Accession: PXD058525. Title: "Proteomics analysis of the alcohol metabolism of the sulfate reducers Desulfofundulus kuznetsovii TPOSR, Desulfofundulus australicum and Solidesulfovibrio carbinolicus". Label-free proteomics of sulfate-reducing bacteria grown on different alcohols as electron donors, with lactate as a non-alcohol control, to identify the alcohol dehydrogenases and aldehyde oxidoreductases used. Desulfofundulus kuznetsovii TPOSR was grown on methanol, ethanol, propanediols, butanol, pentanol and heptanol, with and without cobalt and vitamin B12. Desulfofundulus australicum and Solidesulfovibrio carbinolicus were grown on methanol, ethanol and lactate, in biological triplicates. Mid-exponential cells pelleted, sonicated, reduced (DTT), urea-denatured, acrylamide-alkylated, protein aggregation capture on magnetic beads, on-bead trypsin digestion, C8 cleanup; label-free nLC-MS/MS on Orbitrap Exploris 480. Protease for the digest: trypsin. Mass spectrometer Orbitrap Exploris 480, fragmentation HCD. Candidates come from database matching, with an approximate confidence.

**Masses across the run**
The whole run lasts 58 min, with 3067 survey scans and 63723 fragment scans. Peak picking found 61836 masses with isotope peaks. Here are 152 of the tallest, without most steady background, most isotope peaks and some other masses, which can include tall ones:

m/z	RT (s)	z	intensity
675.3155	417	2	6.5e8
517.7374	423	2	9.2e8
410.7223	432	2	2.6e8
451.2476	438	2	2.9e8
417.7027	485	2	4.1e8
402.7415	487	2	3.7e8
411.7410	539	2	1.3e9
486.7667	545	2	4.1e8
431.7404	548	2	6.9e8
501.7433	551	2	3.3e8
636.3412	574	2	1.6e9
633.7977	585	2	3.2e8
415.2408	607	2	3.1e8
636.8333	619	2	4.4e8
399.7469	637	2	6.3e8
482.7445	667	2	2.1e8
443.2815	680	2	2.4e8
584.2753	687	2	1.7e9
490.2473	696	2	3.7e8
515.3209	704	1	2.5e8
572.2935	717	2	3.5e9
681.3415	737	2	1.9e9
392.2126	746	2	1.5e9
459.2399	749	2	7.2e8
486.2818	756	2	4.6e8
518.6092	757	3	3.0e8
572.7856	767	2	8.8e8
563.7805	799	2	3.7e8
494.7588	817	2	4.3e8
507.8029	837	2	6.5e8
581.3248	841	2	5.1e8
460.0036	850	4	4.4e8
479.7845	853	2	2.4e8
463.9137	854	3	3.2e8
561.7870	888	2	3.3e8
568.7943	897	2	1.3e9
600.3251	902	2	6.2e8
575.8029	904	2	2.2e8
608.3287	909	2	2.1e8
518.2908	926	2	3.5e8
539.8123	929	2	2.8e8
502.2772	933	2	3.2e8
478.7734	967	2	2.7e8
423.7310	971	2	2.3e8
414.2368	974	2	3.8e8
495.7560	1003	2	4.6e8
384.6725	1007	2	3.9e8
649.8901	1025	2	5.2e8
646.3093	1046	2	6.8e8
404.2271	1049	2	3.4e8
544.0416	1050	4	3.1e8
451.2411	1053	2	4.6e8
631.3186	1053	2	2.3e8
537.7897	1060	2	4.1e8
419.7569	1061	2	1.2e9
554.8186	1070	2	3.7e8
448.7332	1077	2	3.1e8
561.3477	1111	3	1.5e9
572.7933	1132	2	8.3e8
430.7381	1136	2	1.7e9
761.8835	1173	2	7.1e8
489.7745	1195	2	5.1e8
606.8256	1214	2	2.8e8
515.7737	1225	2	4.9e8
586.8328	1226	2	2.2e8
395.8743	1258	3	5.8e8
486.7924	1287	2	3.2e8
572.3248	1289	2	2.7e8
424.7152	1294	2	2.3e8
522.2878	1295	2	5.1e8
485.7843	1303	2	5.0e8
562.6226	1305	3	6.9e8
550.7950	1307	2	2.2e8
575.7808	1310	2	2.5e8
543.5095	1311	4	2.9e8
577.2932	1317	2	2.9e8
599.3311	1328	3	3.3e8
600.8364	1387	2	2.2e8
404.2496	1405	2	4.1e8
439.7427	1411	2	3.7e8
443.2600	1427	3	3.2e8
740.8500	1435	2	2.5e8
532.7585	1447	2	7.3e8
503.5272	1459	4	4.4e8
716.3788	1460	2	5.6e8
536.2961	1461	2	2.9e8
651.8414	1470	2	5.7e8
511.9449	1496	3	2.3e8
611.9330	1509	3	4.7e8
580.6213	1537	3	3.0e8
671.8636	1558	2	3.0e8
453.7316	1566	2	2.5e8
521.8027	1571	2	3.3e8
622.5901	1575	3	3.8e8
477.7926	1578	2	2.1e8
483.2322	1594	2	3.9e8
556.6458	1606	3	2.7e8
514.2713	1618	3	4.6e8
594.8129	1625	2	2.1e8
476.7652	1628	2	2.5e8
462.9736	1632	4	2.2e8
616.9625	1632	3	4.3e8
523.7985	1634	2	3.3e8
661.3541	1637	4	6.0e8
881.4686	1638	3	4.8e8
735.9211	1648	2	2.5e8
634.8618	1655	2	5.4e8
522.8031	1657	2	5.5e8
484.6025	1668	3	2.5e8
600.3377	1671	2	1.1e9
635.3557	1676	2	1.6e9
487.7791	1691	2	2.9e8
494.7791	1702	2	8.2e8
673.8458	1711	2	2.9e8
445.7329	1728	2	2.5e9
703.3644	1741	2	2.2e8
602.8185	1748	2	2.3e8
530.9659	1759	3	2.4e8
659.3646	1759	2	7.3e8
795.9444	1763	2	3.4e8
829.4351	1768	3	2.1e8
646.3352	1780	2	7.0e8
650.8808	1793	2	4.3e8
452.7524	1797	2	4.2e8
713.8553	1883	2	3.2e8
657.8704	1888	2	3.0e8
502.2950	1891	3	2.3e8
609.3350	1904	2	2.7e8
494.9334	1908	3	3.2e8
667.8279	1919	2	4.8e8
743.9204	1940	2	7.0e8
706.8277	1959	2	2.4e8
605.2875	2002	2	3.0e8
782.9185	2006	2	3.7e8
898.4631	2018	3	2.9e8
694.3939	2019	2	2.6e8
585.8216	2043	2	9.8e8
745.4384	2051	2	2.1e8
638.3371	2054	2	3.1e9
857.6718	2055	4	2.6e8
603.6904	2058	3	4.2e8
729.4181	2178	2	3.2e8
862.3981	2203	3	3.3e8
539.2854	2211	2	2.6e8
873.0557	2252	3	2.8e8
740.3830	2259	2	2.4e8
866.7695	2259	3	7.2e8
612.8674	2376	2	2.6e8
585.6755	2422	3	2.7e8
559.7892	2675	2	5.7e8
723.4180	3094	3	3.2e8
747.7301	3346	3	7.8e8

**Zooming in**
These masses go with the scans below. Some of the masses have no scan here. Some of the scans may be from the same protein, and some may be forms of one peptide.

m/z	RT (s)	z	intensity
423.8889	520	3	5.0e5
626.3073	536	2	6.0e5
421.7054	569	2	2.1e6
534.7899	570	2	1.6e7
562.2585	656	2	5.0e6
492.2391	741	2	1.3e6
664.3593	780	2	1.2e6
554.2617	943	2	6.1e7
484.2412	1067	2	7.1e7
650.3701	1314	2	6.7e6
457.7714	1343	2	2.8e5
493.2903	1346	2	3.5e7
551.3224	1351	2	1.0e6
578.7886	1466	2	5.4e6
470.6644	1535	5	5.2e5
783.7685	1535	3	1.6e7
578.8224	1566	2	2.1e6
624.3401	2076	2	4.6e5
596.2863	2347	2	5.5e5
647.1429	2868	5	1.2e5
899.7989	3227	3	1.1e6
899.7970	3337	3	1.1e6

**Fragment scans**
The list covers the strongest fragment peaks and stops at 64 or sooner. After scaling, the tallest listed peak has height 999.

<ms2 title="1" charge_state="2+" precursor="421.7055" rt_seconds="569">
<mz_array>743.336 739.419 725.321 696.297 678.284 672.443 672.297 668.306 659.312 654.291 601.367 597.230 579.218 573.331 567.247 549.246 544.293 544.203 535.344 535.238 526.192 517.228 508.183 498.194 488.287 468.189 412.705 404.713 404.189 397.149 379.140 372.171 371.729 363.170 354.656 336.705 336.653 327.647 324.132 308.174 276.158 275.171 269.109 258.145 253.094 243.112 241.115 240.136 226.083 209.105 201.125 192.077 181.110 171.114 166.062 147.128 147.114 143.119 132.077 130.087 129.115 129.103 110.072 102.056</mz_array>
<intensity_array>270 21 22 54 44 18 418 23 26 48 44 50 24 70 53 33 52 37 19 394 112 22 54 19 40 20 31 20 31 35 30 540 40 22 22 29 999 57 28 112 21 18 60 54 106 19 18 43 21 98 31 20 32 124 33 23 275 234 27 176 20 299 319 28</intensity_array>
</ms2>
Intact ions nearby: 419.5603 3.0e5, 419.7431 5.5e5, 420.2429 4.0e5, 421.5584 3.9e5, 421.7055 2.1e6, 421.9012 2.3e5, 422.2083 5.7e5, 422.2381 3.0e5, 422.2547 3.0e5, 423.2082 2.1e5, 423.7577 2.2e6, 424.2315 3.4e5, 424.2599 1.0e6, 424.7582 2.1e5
Suggested sequence: VAHDGSEK - 99%
Marked peaks:
imm E: 102.056
imm H: 110.072
y1-H2O+: 129.103
y1-NH3+: 130.087
a2+: 143.119
y1+: 147.114
b2+: 171.114
internal-AH-CO: 181.110
internal-AH: 209.105
internal-HD: 253.094
y2-H2O+: 258.145
y2+: 276.158
b3+: 308.174
internal-AHD: 324.132
y6-H2O++: 327.647
y6++: 336.653
y7-H2O++: 363.170
y7++: 372.171
internal-HDGS: 397.149
precursor-H2O++: 412.705
y5-H2O+: 517.228
y5+: 535.238
b6-H2O+: 549.246
y6-H2O+: 654.291
a7+: 668.306
y6+: 672.297
b7-H2O+: 678.284
b7+: 696.297
y7-H2O+: 725.321
y7+: 743.336

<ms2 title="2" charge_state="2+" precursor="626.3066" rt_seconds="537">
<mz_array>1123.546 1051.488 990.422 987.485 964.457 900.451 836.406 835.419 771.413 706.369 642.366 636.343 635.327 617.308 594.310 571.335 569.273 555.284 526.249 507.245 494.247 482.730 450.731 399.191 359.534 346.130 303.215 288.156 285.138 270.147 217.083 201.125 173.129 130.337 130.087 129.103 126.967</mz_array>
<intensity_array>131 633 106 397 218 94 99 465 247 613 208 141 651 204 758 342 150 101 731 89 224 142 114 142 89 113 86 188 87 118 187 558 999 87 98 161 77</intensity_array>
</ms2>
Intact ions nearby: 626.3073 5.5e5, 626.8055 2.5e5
Suggested sequence: SLSEEAGGAM(+15.99)RK - 99%
Marked peaks:
y1-H2O+: 129.103
y1-NH3+: 130.087
a2+: 173.129
b2+: 201.125
internal-SE: 217.083
b3-H2O+: 270.147
b3+: 288.156
y2+: 303.215
b4-H2O+: 399.191
y9-CH4SO++: 450.731
y9++: 482.730
y10-CH4SO++: 494.247
y10++: 526.249
y6-CH4SO+: 571.335
precursor-CH4SO++: 594.310
precursor-H2O++: 617.308
y6+: 635.327
y7-CH4SO+: 642.366
y7+: 706.369
y8-CH4SO+: 771.413
y8+: 835.419
y9-CH4SO+: 900.451
y9+: 964.457
y10-CH4SO+: 987.485
y10+: 1051.488

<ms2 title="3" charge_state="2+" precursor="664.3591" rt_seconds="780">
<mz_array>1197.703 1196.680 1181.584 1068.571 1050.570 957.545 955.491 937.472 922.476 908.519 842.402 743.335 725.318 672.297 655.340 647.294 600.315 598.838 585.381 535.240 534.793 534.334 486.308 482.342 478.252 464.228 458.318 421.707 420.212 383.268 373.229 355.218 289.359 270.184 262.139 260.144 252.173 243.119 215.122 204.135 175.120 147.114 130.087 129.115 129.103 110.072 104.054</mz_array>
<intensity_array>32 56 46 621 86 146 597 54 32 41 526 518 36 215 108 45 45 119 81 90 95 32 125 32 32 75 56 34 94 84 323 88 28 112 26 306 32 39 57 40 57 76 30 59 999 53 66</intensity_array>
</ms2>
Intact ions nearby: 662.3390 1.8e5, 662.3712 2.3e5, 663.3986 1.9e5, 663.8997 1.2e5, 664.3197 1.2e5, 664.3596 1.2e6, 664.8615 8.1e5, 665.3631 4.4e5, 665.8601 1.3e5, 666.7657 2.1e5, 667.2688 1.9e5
Relative to scan 1, the neutral mass is about 485.31 Da heavier. The peaks in common include scan 1's y1+, y5+, y6+ and y7+.
Suggested sequence: MKILVAHDGSEK - 99%
Marked peaks:
imm M: 104.054
imm H: 110.072
y1-H2O+: 129.103
y1-NH3+: 130.087
y1+: 147.114
b2-NH3+: 243.119
b2+: 260.144
b3-H2O+: 355.218
b3+: 373.229
y4+: 420.212
y8++: 421.707
a4+: 458.318
y9++: 478.252
b4+: 486.308
y10++: 534.793
y5+: 535.240
b5+: 585.381
y11++: 598.838
y6+: 672.297
y7-H2O+: 725.318
y7+: 743.335
y8+: 842.402
b8+: 908.519
y9-H2O+: 937.472
y9+: 955.491
y10-H2O+: 1050.570
y10+: 1068.571
y11+: 1196.680

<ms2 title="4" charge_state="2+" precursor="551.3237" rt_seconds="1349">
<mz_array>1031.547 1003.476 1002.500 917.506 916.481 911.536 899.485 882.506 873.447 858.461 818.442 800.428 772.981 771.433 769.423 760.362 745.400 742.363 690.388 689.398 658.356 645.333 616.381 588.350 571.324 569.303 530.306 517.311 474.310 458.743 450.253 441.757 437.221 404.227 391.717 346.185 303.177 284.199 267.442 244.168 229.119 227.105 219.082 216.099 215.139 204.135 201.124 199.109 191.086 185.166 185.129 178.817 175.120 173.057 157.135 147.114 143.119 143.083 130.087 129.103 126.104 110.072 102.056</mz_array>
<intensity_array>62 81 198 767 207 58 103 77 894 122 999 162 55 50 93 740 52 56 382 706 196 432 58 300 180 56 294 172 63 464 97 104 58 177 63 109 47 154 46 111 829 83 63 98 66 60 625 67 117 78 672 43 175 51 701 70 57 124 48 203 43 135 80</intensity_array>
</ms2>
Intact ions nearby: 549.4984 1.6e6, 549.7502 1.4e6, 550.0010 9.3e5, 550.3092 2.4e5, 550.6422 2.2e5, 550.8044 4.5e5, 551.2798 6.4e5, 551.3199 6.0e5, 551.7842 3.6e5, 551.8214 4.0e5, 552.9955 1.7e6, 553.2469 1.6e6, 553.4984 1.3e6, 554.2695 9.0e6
Suggested sequence: ALVETALTQR - 99%
Marked peaks:
imm E: 102.056
a2+: 157.135
y1+: 175.120
b2+: 185.129
b3+: 284.199
y2+: 303.177
y3+: 404.227
y8-H2O++: 450.253
y4+: 517.311
y5-NH3+: 571.324
y5+: 588.350
y6+: 689.398
y7-H2O+: 800.428
y7+: 818.442
y8+: 917.506
Probable second peptide in the scan: VEIDDALNGR [z=2] - b2+ 229.119, y3+ 346.185, y5+ 530.306, y6+ 645.333, y7+ 760.362, y8+ 873.447

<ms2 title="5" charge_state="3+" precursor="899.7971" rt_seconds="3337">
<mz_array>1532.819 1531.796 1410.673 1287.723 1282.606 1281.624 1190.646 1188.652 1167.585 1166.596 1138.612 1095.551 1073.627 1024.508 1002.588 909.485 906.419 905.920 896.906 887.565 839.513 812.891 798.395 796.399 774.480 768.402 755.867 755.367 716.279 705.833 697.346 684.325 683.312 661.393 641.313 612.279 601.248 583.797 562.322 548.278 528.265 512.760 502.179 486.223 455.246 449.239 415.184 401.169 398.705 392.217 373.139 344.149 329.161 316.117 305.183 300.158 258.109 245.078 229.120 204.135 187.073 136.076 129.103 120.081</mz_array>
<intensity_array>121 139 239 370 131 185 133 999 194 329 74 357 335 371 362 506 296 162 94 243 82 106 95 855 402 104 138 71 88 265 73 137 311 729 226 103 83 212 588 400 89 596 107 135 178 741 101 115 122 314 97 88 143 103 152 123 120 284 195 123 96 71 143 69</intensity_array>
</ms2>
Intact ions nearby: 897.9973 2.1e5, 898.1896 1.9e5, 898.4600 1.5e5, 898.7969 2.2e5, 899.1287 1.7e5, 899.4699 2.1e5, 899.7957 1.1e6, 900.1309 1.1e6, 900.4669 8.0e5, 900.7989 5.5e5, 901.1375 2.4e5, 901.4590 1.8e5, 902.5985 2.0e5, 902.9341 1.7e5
Suggested sequence: DGRPADAILDAADEVDADLIVIGSTGK - 99%
Marked peaks:
y1-H2O+: 129.103
internal-AD: 187.073
y2+: 204.135
internal-LD: 229.120
internal-DE: 245.078
internal-ADA: 258.109
internal-DAI: 300.158
y3+: 305.183
internal-ADE: 316.117
b3+: 329.161
internal-DEV: 344.149
internal-DAAD: 373.139
y4+: 392.217
b8++: 398.705
internal-VDAD: 401.169
internal-ADEV: 415.184
y5+: 449.239
b9++: 455.246
b10++: 512.760
b11++: 548.278
y6+: 562.322
b12++: 583.797
b6+: 612.279
b13++: 641.313
y7+: 661.393
b7+: 683.312
b14++: 705.833
b15++: 755.367
a8+: 768.402
y8+: 774.480
b8+: 796.399
b16++: 812.891
y9+: 887.565
b18-H2O++: 896.906
b18++: 905.920
b18++ M+1: 906.419
b9+: 909.485
y10+: 1002.588
b10+: 1024.508
y11+: 1073.627
b11+: 1095.551
b12+: 1166.596
y12+: 1188.652
b13+: 1281.624
y13+: 1287.723
b14+: 1410.673
y15+: 1531.796

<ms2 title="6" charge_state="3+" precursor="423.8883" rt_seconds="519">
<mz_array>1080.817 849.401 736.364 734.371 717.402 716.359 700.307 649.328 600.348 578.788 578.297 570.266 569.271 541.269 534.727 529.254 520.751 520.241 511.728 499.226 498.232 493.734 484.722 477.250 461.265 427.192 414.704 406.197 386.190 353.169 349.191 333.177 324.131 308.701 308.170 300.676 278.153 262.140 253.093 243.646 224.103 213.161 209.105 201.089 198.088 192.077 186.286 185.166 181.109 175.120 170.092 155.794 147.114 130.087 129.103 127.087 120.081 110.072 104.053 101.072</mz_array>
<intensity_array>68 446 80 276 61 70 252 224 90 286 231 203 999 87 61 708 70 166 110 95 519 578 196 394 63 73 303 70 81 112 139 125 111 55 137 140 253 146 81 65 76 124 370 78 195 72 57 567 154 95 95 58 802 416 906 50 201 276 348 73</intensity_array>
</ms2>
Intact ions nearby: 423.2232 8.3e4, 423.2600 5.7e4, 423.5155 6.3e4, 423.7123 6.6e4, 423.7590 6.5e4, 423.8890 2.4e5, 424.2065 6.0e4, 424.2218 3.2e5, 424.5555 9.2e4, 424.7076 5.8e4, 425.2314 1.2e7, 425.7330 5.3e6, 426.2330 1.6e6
Suggested sequence: LVAHDGSEKADK - 99%
Marked peaks:
imm H: 110.072
y1-H2O+: 129.103
y1-NH3+: 130.087
y1+: 147.114
internal-AH-CO: 181.109
a2+: 185.166
internal-AH: 209.105
b2+: 213.161
internal-HD: 253.093
y2+: 262.140
internal-AHD: 324.131
y3+: 333.177
y10+++: 353.169
y9-H2O++: 484.722
y9++: 493.734
y10-H2O++: 520.241
y10++: 529.254
y11-NH3++: 570.266
y11++: 578.788
y7-H2O+: 716.359
y7+: 734.371
y8+: 849.401

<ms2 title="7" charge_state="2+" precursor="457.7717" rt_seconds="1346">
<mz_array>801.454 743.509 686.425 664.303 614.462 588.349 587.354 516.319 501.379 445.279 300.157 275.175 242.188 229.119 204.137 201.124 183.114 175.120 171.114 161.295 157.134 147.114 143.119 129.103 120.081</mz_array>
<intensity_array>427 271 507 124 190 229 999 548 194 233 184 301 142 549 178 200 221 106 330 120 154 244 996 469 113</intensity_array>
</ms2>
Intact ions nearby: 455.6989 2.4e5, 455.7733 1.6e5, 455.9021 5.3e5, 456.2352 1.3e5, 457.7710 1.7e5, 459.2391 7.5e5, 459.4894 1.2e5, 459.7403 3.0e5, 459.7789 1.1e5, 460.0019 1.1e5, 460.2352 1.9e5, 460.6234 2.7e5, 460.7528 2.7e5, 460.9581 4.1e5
Suggested sequence: LDVAAGIAGK - 99%
Marked peaks:
y1-H2O+: 129.103
internal-VA-CO: 143.119
y1+: 147.114
internal-VA: 171.114
a2+: 201.124
y2+: 204.137
b2+: 229.119
y3+: 275.175
y5+: 445.279
y6+: 516.319
y7+: 587.354
y8+: 686.425
y9+: 801.454

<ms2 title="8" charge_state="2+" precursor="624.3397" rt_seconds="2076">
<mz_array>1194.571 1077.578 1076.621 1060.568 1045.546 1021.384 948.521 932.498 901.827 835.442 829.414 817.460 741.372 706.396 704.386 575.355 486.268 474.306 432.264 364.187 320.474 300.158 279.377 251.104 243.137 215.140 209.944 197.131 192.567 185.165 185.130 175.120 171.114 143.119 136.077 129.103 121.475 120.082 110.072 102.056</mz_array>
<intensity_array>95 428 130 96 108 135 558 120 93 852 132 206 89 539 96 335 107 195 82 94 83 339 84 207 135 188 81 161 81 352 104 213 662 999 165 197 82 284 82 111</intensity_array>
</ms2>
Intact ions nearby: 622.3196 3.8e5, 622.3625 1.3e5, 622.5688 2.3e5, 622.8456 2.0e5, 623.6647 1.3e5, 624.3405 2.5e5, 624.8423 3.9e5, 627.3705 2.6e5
Suggested sequence: GIELEMTSLVR - 99%
Marked peaks:
imm E: 102.056
a2+: 143.119
b2+: 171.114
y1+: 175.120
internal-IE-CO: 215.140
internal-IE: 243.137
b3+: 300.158
y4+: 474.306
y5+: 575.355
y6+: 706.396
y7+: 835.442
y8+: 948.521
y9+: 1077.578

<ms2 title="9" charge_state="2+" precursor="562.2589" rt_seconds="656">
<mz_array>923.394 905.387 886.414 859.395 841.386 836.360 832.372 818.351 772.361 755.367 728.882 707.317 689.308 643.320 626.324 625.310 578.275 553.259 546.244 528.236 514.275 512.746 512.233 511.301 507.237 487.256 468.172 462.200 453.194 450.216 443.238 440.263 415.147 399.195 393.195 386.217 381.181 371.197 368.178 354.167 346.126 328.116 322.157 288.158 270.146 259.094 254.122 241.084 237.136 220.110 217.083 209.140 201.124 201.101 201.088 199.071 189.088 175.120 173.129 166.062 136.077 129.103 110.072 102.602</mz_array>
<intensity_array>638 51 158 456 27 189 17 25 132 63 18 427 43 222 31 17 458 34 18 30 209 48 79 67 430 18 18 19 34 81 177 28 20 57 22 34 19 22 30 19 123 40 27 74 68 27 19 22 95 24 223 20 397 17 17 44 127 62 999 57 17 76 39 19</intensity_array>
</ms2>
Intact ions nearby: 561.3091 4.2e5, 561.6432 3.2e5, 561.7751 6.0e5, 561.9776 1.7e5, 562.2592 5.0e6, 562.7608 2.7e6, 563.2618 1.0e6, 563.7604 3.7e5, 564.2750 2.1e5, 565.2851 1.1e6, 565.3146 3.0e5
Against scan 2, this peptide measures about 128.10 Da lighter. Shared peaks include that scan's b2+ and b3+. Shifted by that mass: scan 2's y2+ to 175.120 (y1+ here), y6+ to 507.237 (y5+ here), y7+ to 578.275 (y6+ here), y8+ to 707.317 (y7+ here), y9+ to 836.360 (y8+ here).
Suggested sequence: SLSEEAGGAM(+15.99)R - 99%
Marked peaks:
a2+: 173.129
y1+: 175.120
internal-SE-CO: 189.088
internal-SE-H2O: 199.071
internal-EA: 201.088
b2+: 201.124
internal-SE: 217.083
internal-EE-H2O: 241.084
y5++: 254.122
internal-EE: 259.094
b3-H2O+: 270.146
b3+: 288.158
y2+: 322.157
internal-SEE-H2O: 328.116
internal-SEE: 346.126
y7++: 354.167
y4-CH4SO+: 386.217
y3+: 393.195
y5-CH4SO+: 443.238
y4+: 450.216
y9-H2O++: 453.194
y9++: 462.200
y5+: 507.237
y6-CH4SO+: 514.275
b5-H2O+: 528.236
b5+: 546.244
precursor-H2O++: 553.259
y6+: 578.275
y7-CH4SO+: 643.320
y7-H2O+: 689.308
y7+: 707.317
y8-CH4SO+: 772.361
y8-H2O+: 818.351
y8+: 836.360
y9-CH4SO+: 859.395
y9-H2O+: 905.387
y9+: 923.394
Probable second peptide in the scan: VHMEDAPPAR [z=2] - b2+ 237.136, b3+ 368.178, y4+ 440.263, y5+ 511.301, y7+ 755.367, y8+ 886.414

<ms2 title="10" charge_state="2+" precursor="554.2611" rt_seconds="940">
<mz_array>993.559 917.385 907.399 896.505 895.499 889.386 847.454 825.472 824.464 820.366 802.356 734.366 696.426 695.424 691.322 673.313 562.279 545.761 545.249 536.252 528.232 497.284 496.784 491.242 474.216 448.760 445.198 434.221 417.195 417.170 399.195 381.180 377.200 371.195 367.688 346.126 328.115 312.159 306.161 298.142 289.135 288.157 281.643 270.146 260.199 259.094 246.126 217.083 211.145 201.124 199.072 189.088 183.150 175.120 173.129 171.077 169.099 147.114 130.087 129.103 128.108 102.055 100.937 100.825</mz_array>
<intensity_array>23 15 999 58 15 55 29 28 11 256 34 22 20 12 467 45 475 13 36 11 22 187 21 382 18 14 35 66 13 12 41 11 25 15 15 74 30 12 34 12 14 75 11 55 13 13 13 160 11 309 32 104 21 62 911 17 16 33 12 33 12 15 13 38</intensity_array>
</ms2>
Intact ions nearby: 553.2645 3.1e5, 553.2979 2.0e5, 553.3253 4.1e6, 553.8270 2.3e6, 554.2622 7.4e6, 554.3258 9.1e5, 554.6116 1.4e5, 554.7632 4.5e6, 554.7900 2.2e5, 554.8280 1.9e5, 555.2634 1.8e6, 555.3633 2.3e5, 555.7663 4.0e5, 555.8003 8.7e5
Compared with scan 9, this peptide measures about 16.00 Da lighter. The peaks in common include scan 9's b2+, b3+ and y1+. Shifted by that mass, divided by the ion's charge: scan 9's y2+ to 306.161, y3+ to 377.200, y4+ to 434.221, y5+ to 491.242, y5++ to 246.126.
Suggested sequence: SLSEEAGGAMR - 99%
Marked peaks:
imm E: 102.055
a2+: 173.129
y1+: 175.120
internal-SE-CO: 189.088
internal-SE-H2O: 199.072
b2+: 201.124
internal-SE: 217.083
y5++: 246.126
internal-EE: 259.094
b3-H2O+: 270.146
y6++: 281.643
b3+: 288.157
y2-NH3+: 289.135
y2+: 306.161
internal-SEE-H2O: 328.115
internal-SEE: 346.126
y3+: 377.200
b4+: 417.195
y4+: 434.221
y9-H2O++: 445.198
y5-NH3+: 474.216
y5+: 491.242
b5-H2O+: 528.232
y6+: 562.279
y7-H2O+: 673.313
y7+: 691.322
b9+: 802.356
y8+: 820.366
y9-H2O+: 889.386
y9+: 907.399

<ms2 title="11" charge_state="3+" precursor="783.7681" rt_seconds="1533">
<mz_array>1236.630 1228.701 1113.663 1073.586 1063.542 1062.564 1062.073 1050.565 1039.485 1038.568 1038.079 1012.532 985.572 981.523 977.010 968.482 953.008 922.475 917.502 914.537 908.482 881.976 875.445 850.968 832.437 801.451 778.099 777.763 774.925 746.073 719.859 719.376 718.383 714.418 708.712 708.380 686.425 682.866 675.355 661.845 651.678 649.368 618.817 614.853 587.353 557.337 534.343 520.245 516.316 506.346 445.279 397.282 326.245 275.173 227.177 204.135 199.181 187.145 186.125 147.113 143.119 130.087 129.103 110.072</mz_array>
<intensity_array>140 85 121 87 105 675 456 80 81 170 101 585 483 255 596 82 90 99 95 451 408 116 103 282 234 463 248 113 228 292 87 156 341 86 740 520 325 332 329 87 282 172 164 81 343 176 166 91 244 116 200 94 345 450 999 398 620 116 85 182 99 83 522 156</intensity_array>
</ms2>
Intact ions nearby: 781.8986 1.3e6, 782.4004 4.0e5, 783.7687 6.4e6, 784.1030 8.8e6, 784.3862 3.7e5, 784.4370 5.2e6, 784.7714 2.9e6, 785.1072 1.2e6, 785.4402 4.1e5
Relative to scan 7, the neutral mass is about 1434.75 Da heavier. Recurring here: scan 7's y1+, y2+, y3+, y5+, y6+, y7+, y8+ and y9+.
Suggested sequence: ILVAHDGSEKADKALDVAAGIAGK - 99%
Marked peaks:
imm H: 110.072
y1-H2O+: 129.103
y1-NH3+: 130.087
y1+: 147.113
y2-H2O+: 186.125
a2+: 199.181
y2+: 204.135
b2+: 227.177
y3+: 275.173
b3+: 326.245
b4+: 397.282
y5+: 445.279
a5+: 506.346
y6+: 516.316
b5+: 534.343
y12++: 557.337
y7+: 587.353
y13++: 614.853
b12++: 618.817
b6+: 649.368
y21+++: 675.355
b13++: 682.866
y8+: 686.425
y22+++: 708.380
y22+++ M+1: 708.712
y15++: 714.418
b14++: 718.383
y23+++: 746.073
b15++: 774.925
precursor-H2O+++: 777.763
precursor-NH3+++: 778.099
y9+: 801.451
b16++: 832.437
y18++: 850.968
b17++: 881.976
y19++: 908.482
y10+: 914.537
b18++: 917.502
b9+: 922.475
b19++: 953.008
y20++: 977.010
b20++: 981.523
y11+: 985.572
y21++: 1012.532
b10+: 1050.565
y22++: 1062.073
b22++: 1073.586
y12+: 1113.663
y13+: 1228.701
b12+: 1236.630

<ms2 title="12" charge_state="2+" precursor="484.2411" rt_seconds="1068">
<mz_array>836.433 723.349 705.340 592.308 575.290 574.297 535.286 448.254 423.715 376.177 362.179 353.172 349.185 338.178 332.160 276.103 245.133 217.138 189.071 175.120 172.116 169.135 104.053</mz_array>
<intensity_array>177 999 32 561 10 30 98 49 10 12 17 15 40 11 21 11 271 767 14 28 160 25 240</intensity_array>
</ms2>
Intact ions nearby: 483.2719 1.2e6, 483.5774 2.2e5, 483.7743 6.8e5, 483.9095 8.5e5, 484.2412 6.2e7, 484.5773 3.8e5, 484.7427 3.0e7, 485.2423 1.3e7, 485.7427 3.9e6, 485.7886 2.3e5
Suggested sequence: MLMGSVSSR - 99%
Marked peaks:
imm M: 104.053
y1+: 175.120
internal-MG: 189.071
a2+: 217.138
b2+: 245.133
internal-MGS: 276.103
y3-NH3+: 332.160
y3+: 349.185
y7-H2O++: 353.172
y7++: 362.179
b3+: 376.177
y4+: 448.254
y5+: 535.286
y6-H2O+: 574.297
y6+: 592.308
y7-H2O+: 705.340
y7+: 723.349
y8+: 836.433

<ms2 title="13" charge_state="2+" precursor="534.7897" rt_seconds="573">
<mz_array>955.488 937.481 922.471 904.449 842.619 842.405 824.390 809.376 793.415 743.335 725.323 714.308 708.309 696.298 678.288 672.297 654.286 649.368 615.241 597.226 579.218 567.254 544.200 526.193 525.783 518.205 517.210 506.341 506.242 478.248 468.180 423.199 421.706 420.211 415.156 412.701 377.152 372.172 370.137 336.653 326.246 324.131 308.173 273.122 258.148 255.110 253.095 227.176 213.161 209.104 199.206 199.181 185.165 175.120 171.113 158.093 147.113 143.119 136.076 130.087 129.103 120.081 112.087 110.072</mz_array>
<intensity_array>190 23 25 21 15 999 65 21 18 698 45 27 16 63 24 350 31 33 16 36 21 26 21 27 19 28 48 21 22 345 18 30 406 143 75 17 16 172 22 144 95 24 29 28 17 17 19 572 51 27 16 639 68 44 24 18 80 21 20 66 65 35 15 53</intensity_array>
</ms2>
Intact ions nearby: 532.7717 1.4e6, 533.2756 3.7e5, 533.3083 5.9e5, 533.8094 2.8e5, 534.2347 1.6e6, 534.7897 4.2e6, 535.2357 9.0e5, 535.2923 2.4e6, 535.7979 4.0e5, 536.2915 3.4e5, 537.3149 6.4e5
Compared with scan 1, the neutral mass is about 226.17 Da heavier. The two peak together, so the shorter may have broken off the longer in the ion source. Shared peaks include scan 1's y1+, y6+, y6++, y7+ and y7++. Shifted by that mass: that scan's b7+ to 922.471 (b9+ here).
Suggested sequence: ILVAHDGSEK - 99%
Marked peaks:
imm H: 110.072
y1-H2O+: 129.103
y1-NH3+: 130.087
internal-VA-CO: 143.119
y1+: 147.113
internal-VA: 171.113
internal-LV-CO: 185.165
a2+: 199.181
internal-AH: 209.104
internal-LV: 213.161
b2+: 227.176
internal-HD: 253.095
y2-H2O+: 258.148
internal-VAH: 308.173
internal-AHD: 324.131
b3+: 326.246
y6++: 336.653
y7++: 372.172
y8-H2O++: 412.701
y4+: 420.211
y8++: 421.706
internal-VAHD: 423.199
y9++: 478.248
precursor-H2O++: 525.783
b6+: 649.368
y6-H2O+: 654.286
y6+: 672.297
y7-H2O+: 725.323
y7+: 743.335
y8-H2O+: 824.390
y8+: 842.405
b9-H2O+: 904.449
b9+: 922.471
y9-H2O+: 937.481
y9+: 955.488

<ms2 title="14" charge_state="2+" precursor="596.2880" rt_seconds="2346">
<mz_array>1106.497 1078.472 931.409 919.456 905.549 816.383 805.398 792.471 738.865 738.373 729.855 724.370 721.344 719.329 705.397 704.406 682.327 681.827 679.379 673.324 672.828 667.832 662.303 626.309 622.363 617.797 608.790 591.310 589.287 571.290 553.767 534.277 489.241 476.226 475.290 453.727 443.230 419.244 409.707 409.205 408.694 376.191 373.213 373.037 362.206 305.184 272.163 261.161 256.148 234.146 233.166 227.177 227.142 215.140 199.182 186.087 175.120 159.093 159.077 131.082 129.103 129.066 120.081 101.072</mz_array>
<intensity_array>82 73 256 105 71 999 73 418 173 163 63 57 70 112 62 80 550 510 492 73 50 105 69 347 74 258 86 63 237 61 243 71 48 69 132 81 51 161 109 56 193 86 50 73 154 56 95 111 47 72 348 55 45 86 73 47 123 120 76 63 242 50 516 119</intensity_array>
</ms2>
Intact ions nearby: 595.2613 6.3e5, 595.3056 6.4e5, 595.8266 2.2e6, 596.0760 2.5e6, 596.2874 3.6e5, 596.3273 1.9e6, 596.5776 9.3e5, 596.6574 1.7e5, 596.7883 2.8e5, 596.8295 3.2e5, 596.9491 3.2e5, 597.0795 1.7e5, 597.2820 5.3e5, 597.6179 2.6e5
Suggested sequence: LFDPGWWDR - 99%
Marked peaks:
imm F: 120.081
imm W: 159.093
y1+: 175.120
a2+: 233.166
b2+: 261.161
b3+: 376.191
y6++: 408.694
y3+: 476.226
y4+: 662.303
y5+: 719.329
y6+: 816.383
y7+: 931.409
y8+: 1078.472

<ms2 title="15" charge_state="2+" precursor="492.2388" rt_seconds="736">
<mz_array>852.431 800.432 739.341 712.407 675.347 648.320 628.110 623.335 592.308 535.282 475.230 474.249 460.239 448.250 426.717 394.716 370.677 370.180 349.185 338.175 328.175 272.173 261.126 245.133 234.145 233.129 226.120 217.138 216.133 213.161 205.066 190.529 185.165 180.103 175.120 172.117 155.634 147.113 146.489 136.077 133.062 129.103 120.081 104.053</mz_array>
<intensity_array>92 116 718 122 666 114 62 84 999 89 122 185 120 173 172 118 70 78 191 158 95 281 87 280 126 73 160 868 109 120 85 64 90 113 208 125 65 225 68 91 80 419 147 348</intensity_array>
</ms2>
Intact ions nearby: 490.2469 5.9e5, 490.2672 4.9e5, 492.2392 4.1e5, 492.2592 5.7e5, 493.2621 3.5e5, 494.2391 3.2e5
Compared with scan 12, this peptide measures about 16.00 Da heavier. The peaks in common include that scan's b2+, y1+, y3+, y4+, y5+ and y6+. Moved by the same mass, divided by the ion's charge: scan 12's y7+ to 739.341, y7++ to 370.180, y8+ to 852.431.
Suggested sequence: MLM(+15.99)GSVSSR - 99%
Marked peaks:
imm M: 104.053
y1+: 175.120
internal-M(+15.99)G: 205.066
a2+: 217.138
b2+: 245.133
internal-LM(+15.99): 261.126
y7-CH4SO++: 338.175
y3+: 349.185
y7++: 370.180
y8-CH4SO++: 394.716
y8++: 426.717
y4+: 448.250
precursor-CH4SO++: 460.239
y5+: 535.282
y6+: 592.308
y7-CH4SO+: 675.347
y7+: 739.341
y8+: 852.431

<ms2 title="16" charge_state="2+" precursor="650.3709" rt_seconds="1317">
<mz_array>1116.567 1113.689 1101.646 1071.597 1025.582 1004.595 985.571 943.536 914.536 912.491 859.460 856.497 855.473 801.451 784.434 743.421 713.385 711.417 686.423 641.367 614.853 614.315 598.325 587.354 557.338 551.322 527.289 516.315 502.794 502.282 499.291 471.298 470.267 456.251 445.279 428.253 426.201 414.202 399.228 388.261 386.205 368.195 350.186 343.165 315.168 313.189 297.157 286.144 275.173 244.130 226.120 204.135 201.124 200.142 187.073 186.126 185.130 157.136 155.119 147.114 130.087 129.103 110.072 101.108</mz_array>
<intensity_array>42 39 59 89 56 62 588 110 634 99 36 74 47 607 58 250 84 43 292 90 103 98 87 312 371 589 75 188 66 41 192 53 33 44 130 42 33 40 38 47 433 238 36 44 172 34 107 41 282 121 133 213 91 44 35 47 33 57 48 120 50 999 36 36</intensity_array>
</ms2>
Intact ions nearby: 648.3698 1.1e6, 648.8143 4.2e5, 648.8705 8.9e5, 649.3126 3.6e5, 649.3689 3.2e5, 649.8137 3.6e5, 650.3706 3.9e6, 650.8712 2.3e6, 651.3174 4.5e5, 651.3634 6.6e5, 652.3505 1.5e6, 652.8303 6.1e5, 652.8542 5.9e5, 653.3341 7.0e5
Relative to scan 7, this peptide measures about 385.20 Da heavier. Shared peaks include that scan's y1+, y2+, y3+, y5+, y6+, y7+, y8+ and y9+. Shifted by that mass: that scan's b2+ to 614.315 (b6+ here).
Suggested sequence: ADKALDVAAGIAGK - 99%
Marked peaks:
imm K: 101.108
y1-H2O+: 129.103
y1-NH3+: 130.087
y1+: 147.114
internal-AL-CO: 157.136
internal-AL: 185.130
y2-H2O+: 186.126
b2+: 187.073
internal-KA: 200.142
y2+: 204.135
internal-DK: 244.130
y3+: 275.173
b3-H2O+: 297.157
internal-AAGI: 313.189
b3+: 315.168
b4-H2O+: 368.195
b4+: 386.205
y4+: 388.261
internal-ALDV: 399.228
y5-NH3+: 428.253
y5+: 445.279
a5+: 471.298
b5+: 499.291
y6+: 516.315
y12++: 557.338
y7+: 587.354
b6+: 614.315
y13++: 614.853
precursor-H2O++: 641.367
y8+: 686.423
b7+: 713.385
b8+: 784.434
y9+: 801.451
b10+: 912.491
y10+: 914.536
y11+: 985.571
Probable second peptide in the scan: EVGASIGAIQAGAR [z=2] - b3+ 286.144, y8+ 743.421, y10+ 943.536, y12+ 1071.597

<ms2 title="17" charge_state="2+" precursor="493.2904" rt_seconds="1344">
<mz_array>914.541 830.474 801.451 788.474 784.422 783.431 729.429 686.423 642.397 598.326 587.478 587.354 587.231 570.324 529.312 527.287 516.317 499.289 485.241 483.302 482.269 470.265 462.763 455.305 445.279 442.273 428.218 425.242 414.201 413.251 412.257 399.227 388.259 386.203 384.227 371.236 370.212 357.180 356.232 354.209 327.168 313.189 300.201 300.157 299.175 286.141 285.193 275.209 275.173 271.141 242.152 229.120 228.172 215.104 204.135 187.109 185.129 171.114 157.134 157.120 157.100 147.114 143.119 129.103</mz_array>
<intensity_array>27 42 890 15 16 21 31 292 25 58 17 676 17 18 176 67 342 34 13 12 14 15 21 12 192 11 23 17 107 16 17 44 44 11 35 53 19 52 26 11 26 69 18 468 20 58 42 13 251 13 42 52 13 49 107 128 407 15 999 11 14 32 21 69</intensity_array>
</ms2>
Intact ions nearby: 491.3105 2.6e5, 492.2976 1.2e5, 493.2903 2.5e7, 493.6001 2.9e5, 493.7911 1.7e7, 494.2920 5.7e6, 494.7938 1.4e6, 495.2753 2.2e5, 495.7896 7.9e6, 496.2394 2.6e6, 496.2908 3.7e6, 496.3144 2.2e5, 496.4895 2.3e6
Compared with scan 7, this peptide measures about 71.04 Da heavier. Recurring here: that scan's y1+, y2+, y3+, y5+, y6+, y7+, y8+ and y9+. Shifted by that mass: that scan's b2+ to 300.157 (b3+ here).
Suggested sequence: ALDVAAGIAGK - 99%
Marked peaks:
y1-H2O+: 129.103
internal-VA-CO: 143.119
y1+: 147.114
a2+: 157.134
internal-VA: 171.114
b2+: 185.129
y2-NH3+: 187.109
y2+: 204.135
internal-DV: 215.104
internal-LD: 229.120
internal-VAA: 242.152
y3+: 275.173
internal-DVA: 286.141
internal-VAAG: 299.175
b3+: 300.157
internal-AAGI: 313.189
internal-DVAA: 357.180
y4+: 388.259
b4+: 399.227
y5+: 445.279
b5+: 470.265
y6-NH3+: 499.289
y6+: 516.317
y7-NH3+: 570.324
y7+: 587.354
b7+: 598.326
y8+: 686.423
y9-NH3+: 784.422
y9+: 801.451
y10+: 914.541
Probable second peptide in the scan: GVTSLPGSLR [z=2] - b2+ 157.100, y5+ 529.312, y6+ 642.397, y7+ 729.429, y8+ 830.474

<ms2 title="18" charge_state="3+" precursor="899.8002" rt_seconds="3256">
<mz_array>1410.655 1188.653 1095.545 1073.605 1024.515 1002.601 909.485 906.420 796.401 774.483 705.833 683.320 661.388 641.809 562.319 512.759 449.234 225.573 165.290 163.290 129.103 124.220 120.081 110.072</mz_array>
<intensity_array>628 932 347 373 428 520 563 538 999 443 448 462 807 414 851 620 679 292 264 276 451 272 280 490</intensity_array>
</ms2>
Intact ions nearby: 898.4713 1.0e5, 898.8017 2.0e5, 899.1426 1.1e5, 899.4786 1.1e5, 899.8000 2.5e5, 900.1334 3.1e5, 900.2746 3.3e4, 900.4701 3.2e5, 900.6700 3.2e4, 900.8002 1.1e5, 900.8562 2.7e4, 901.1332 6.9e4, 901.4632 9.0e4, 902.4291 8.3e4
The same precursor as scan 5. The peaks in common include scan 5's b14++, y5+, y6+, y7+, y8+, y10+, y11+ and y12+.
Suggested sequence: DGRPADAILDAADEVDADLIVIGSTGK - 99%
Marked peaks:
y1-H2O+: 129.103
y5+: 449.234
b10++: 512.759
y6+: 562.319
y7+: 661.388
b7+: 683.320
b14++: 705.833
y8+: 774.483
b8+: 796.401
b9+: 909.485
y10+: 1002.601
b10+: 1024.515
y11+: 1073.605
b11+: 1095.545
y12+: 1188.653
b14+: 1410.655

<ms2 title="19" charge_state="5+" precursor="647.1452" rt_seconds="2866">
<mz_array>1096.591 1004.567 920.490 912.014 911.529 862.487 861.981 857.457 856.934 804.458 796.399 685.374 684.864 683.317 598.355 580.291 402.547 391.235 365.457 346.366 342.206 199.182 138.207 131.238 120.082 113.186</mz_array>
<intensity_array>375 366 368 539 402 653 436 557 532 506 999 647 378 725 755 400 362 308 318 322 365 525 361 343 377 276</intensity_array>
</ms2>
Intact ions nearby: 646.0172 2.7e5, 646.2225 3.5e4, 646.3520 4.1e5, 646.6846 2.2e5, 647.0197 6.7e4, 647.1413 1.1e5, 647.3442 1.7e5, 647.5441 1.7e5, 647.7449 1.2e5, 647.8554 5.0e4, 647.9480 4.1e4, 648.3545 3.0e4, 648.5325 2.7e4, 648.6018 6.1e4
Suggested sequence: DGRPADAILDAADEVDADLIVIGSTGKHGALR - 60%
Marked peaks:
internal-ILD: 342.206
y12++: 598.355
b7+: 683.317
b8+: 796.399
y16++: 804.458
y17++: 861.981
y17++ M+1: 862.487
y18++: 911.529

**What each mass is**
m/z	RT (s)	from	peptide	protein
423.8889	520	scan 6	LVAHDGSEKADK	Universal stress protein (A0A4P6HIP6)
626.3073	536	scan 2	SLSEEAGGAM(+15.99)RK	Universal stress protein (A0A4P6HIP6)
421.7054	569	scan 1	VAHDGSEK	Universal stress protein (A0A4P6HIP6)
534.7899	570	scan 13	ILVAHDGSEK	Universal stress protein (A0A4P6HIP6)
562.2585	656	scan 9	SLSEEAGGAM(+15.99)R	Universal stress protein (A0A4P6HIP6)
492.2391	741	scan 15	MLM(+15.99)GSVSSR	Universal stress protein (A0A4P6HIP6)
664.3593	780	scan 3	MKILVAHDGSEK	Universal stress protein (A0A4P6HIP6)
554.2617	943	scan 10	SLSEEAGGAMR	Universal stress protein (A0A4P6HIP6)
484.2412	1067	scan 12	MLMGSVSSR	Universal stress protein (A0A4P6HIP6)
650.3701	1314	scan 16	ADKALDVAAGIAGK	Universal stress protein (A0A4P6HIP6)
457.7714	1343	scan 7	LDVAAGIAGK	Universal stress protein (A0A4P6HIP6)
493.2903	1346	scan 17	ALDVAAGIAGK	Universal stress protein (A0A4P6HIP6)
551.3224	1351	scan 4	ALVETALTQR	PilZ domain-containing protein (A0A4P6I5W5)
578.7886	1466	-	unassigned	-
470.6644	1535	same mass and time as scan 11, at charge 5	ILVAHDGSEKADKALDVAAGIAGK	Universal stress protein (A0A4P6HIP6)
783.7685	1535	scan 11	ILVAHDGSEKADKALDVAAGIAGK	Universal stress protein (A0A4P6HIP6)
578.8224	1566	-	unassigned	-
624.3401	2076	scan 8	GIELEMTSLVR	PilZ domain-containing protein (A0A4P6I5W5)
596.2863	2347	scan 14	LFDPGWWDR	PilZ domain-containing protein (A0A4P6I5W5)
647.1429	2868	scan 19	DGRPADAILDAADEVDADLIVIGSTGKHGALR (uncertain)	Universal stress protein (A0A4P6HIP6), if the peptide is right
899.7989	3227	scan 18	DGRPADAILDAADEVDADLIVIGSTGK	Universal stress protein (A0A4P6HIP6)
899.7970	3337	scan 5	DGRPADAILDAADEVDADLIVIGSTGK	Universal stress protein (A0A4P6HIP6)

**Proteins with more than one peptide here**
- Scans 1, 2, 3, 5, 6, 7, 9, 10, 11, 12, 13, 15, 16, 17 and 18: 12 peptides of Universal stress protein (C3Y92_05335, A0A4P6HIP6, Solidesulfovibrio carbinolicus). These scans cover residues 1-26, 58-69, 87-113 and 119-127 of its 140 residues. Scan 19 may belong here too.
- Scans 4, 8 and 14: 3 peptides of PilZ domain-containing protein (C3Y92_12035, A0A4P6I5W5, Solidesulfovibrio carbinolicus). These scans cover residues 16-24, 82-91 and 120-130 of its 360 residues.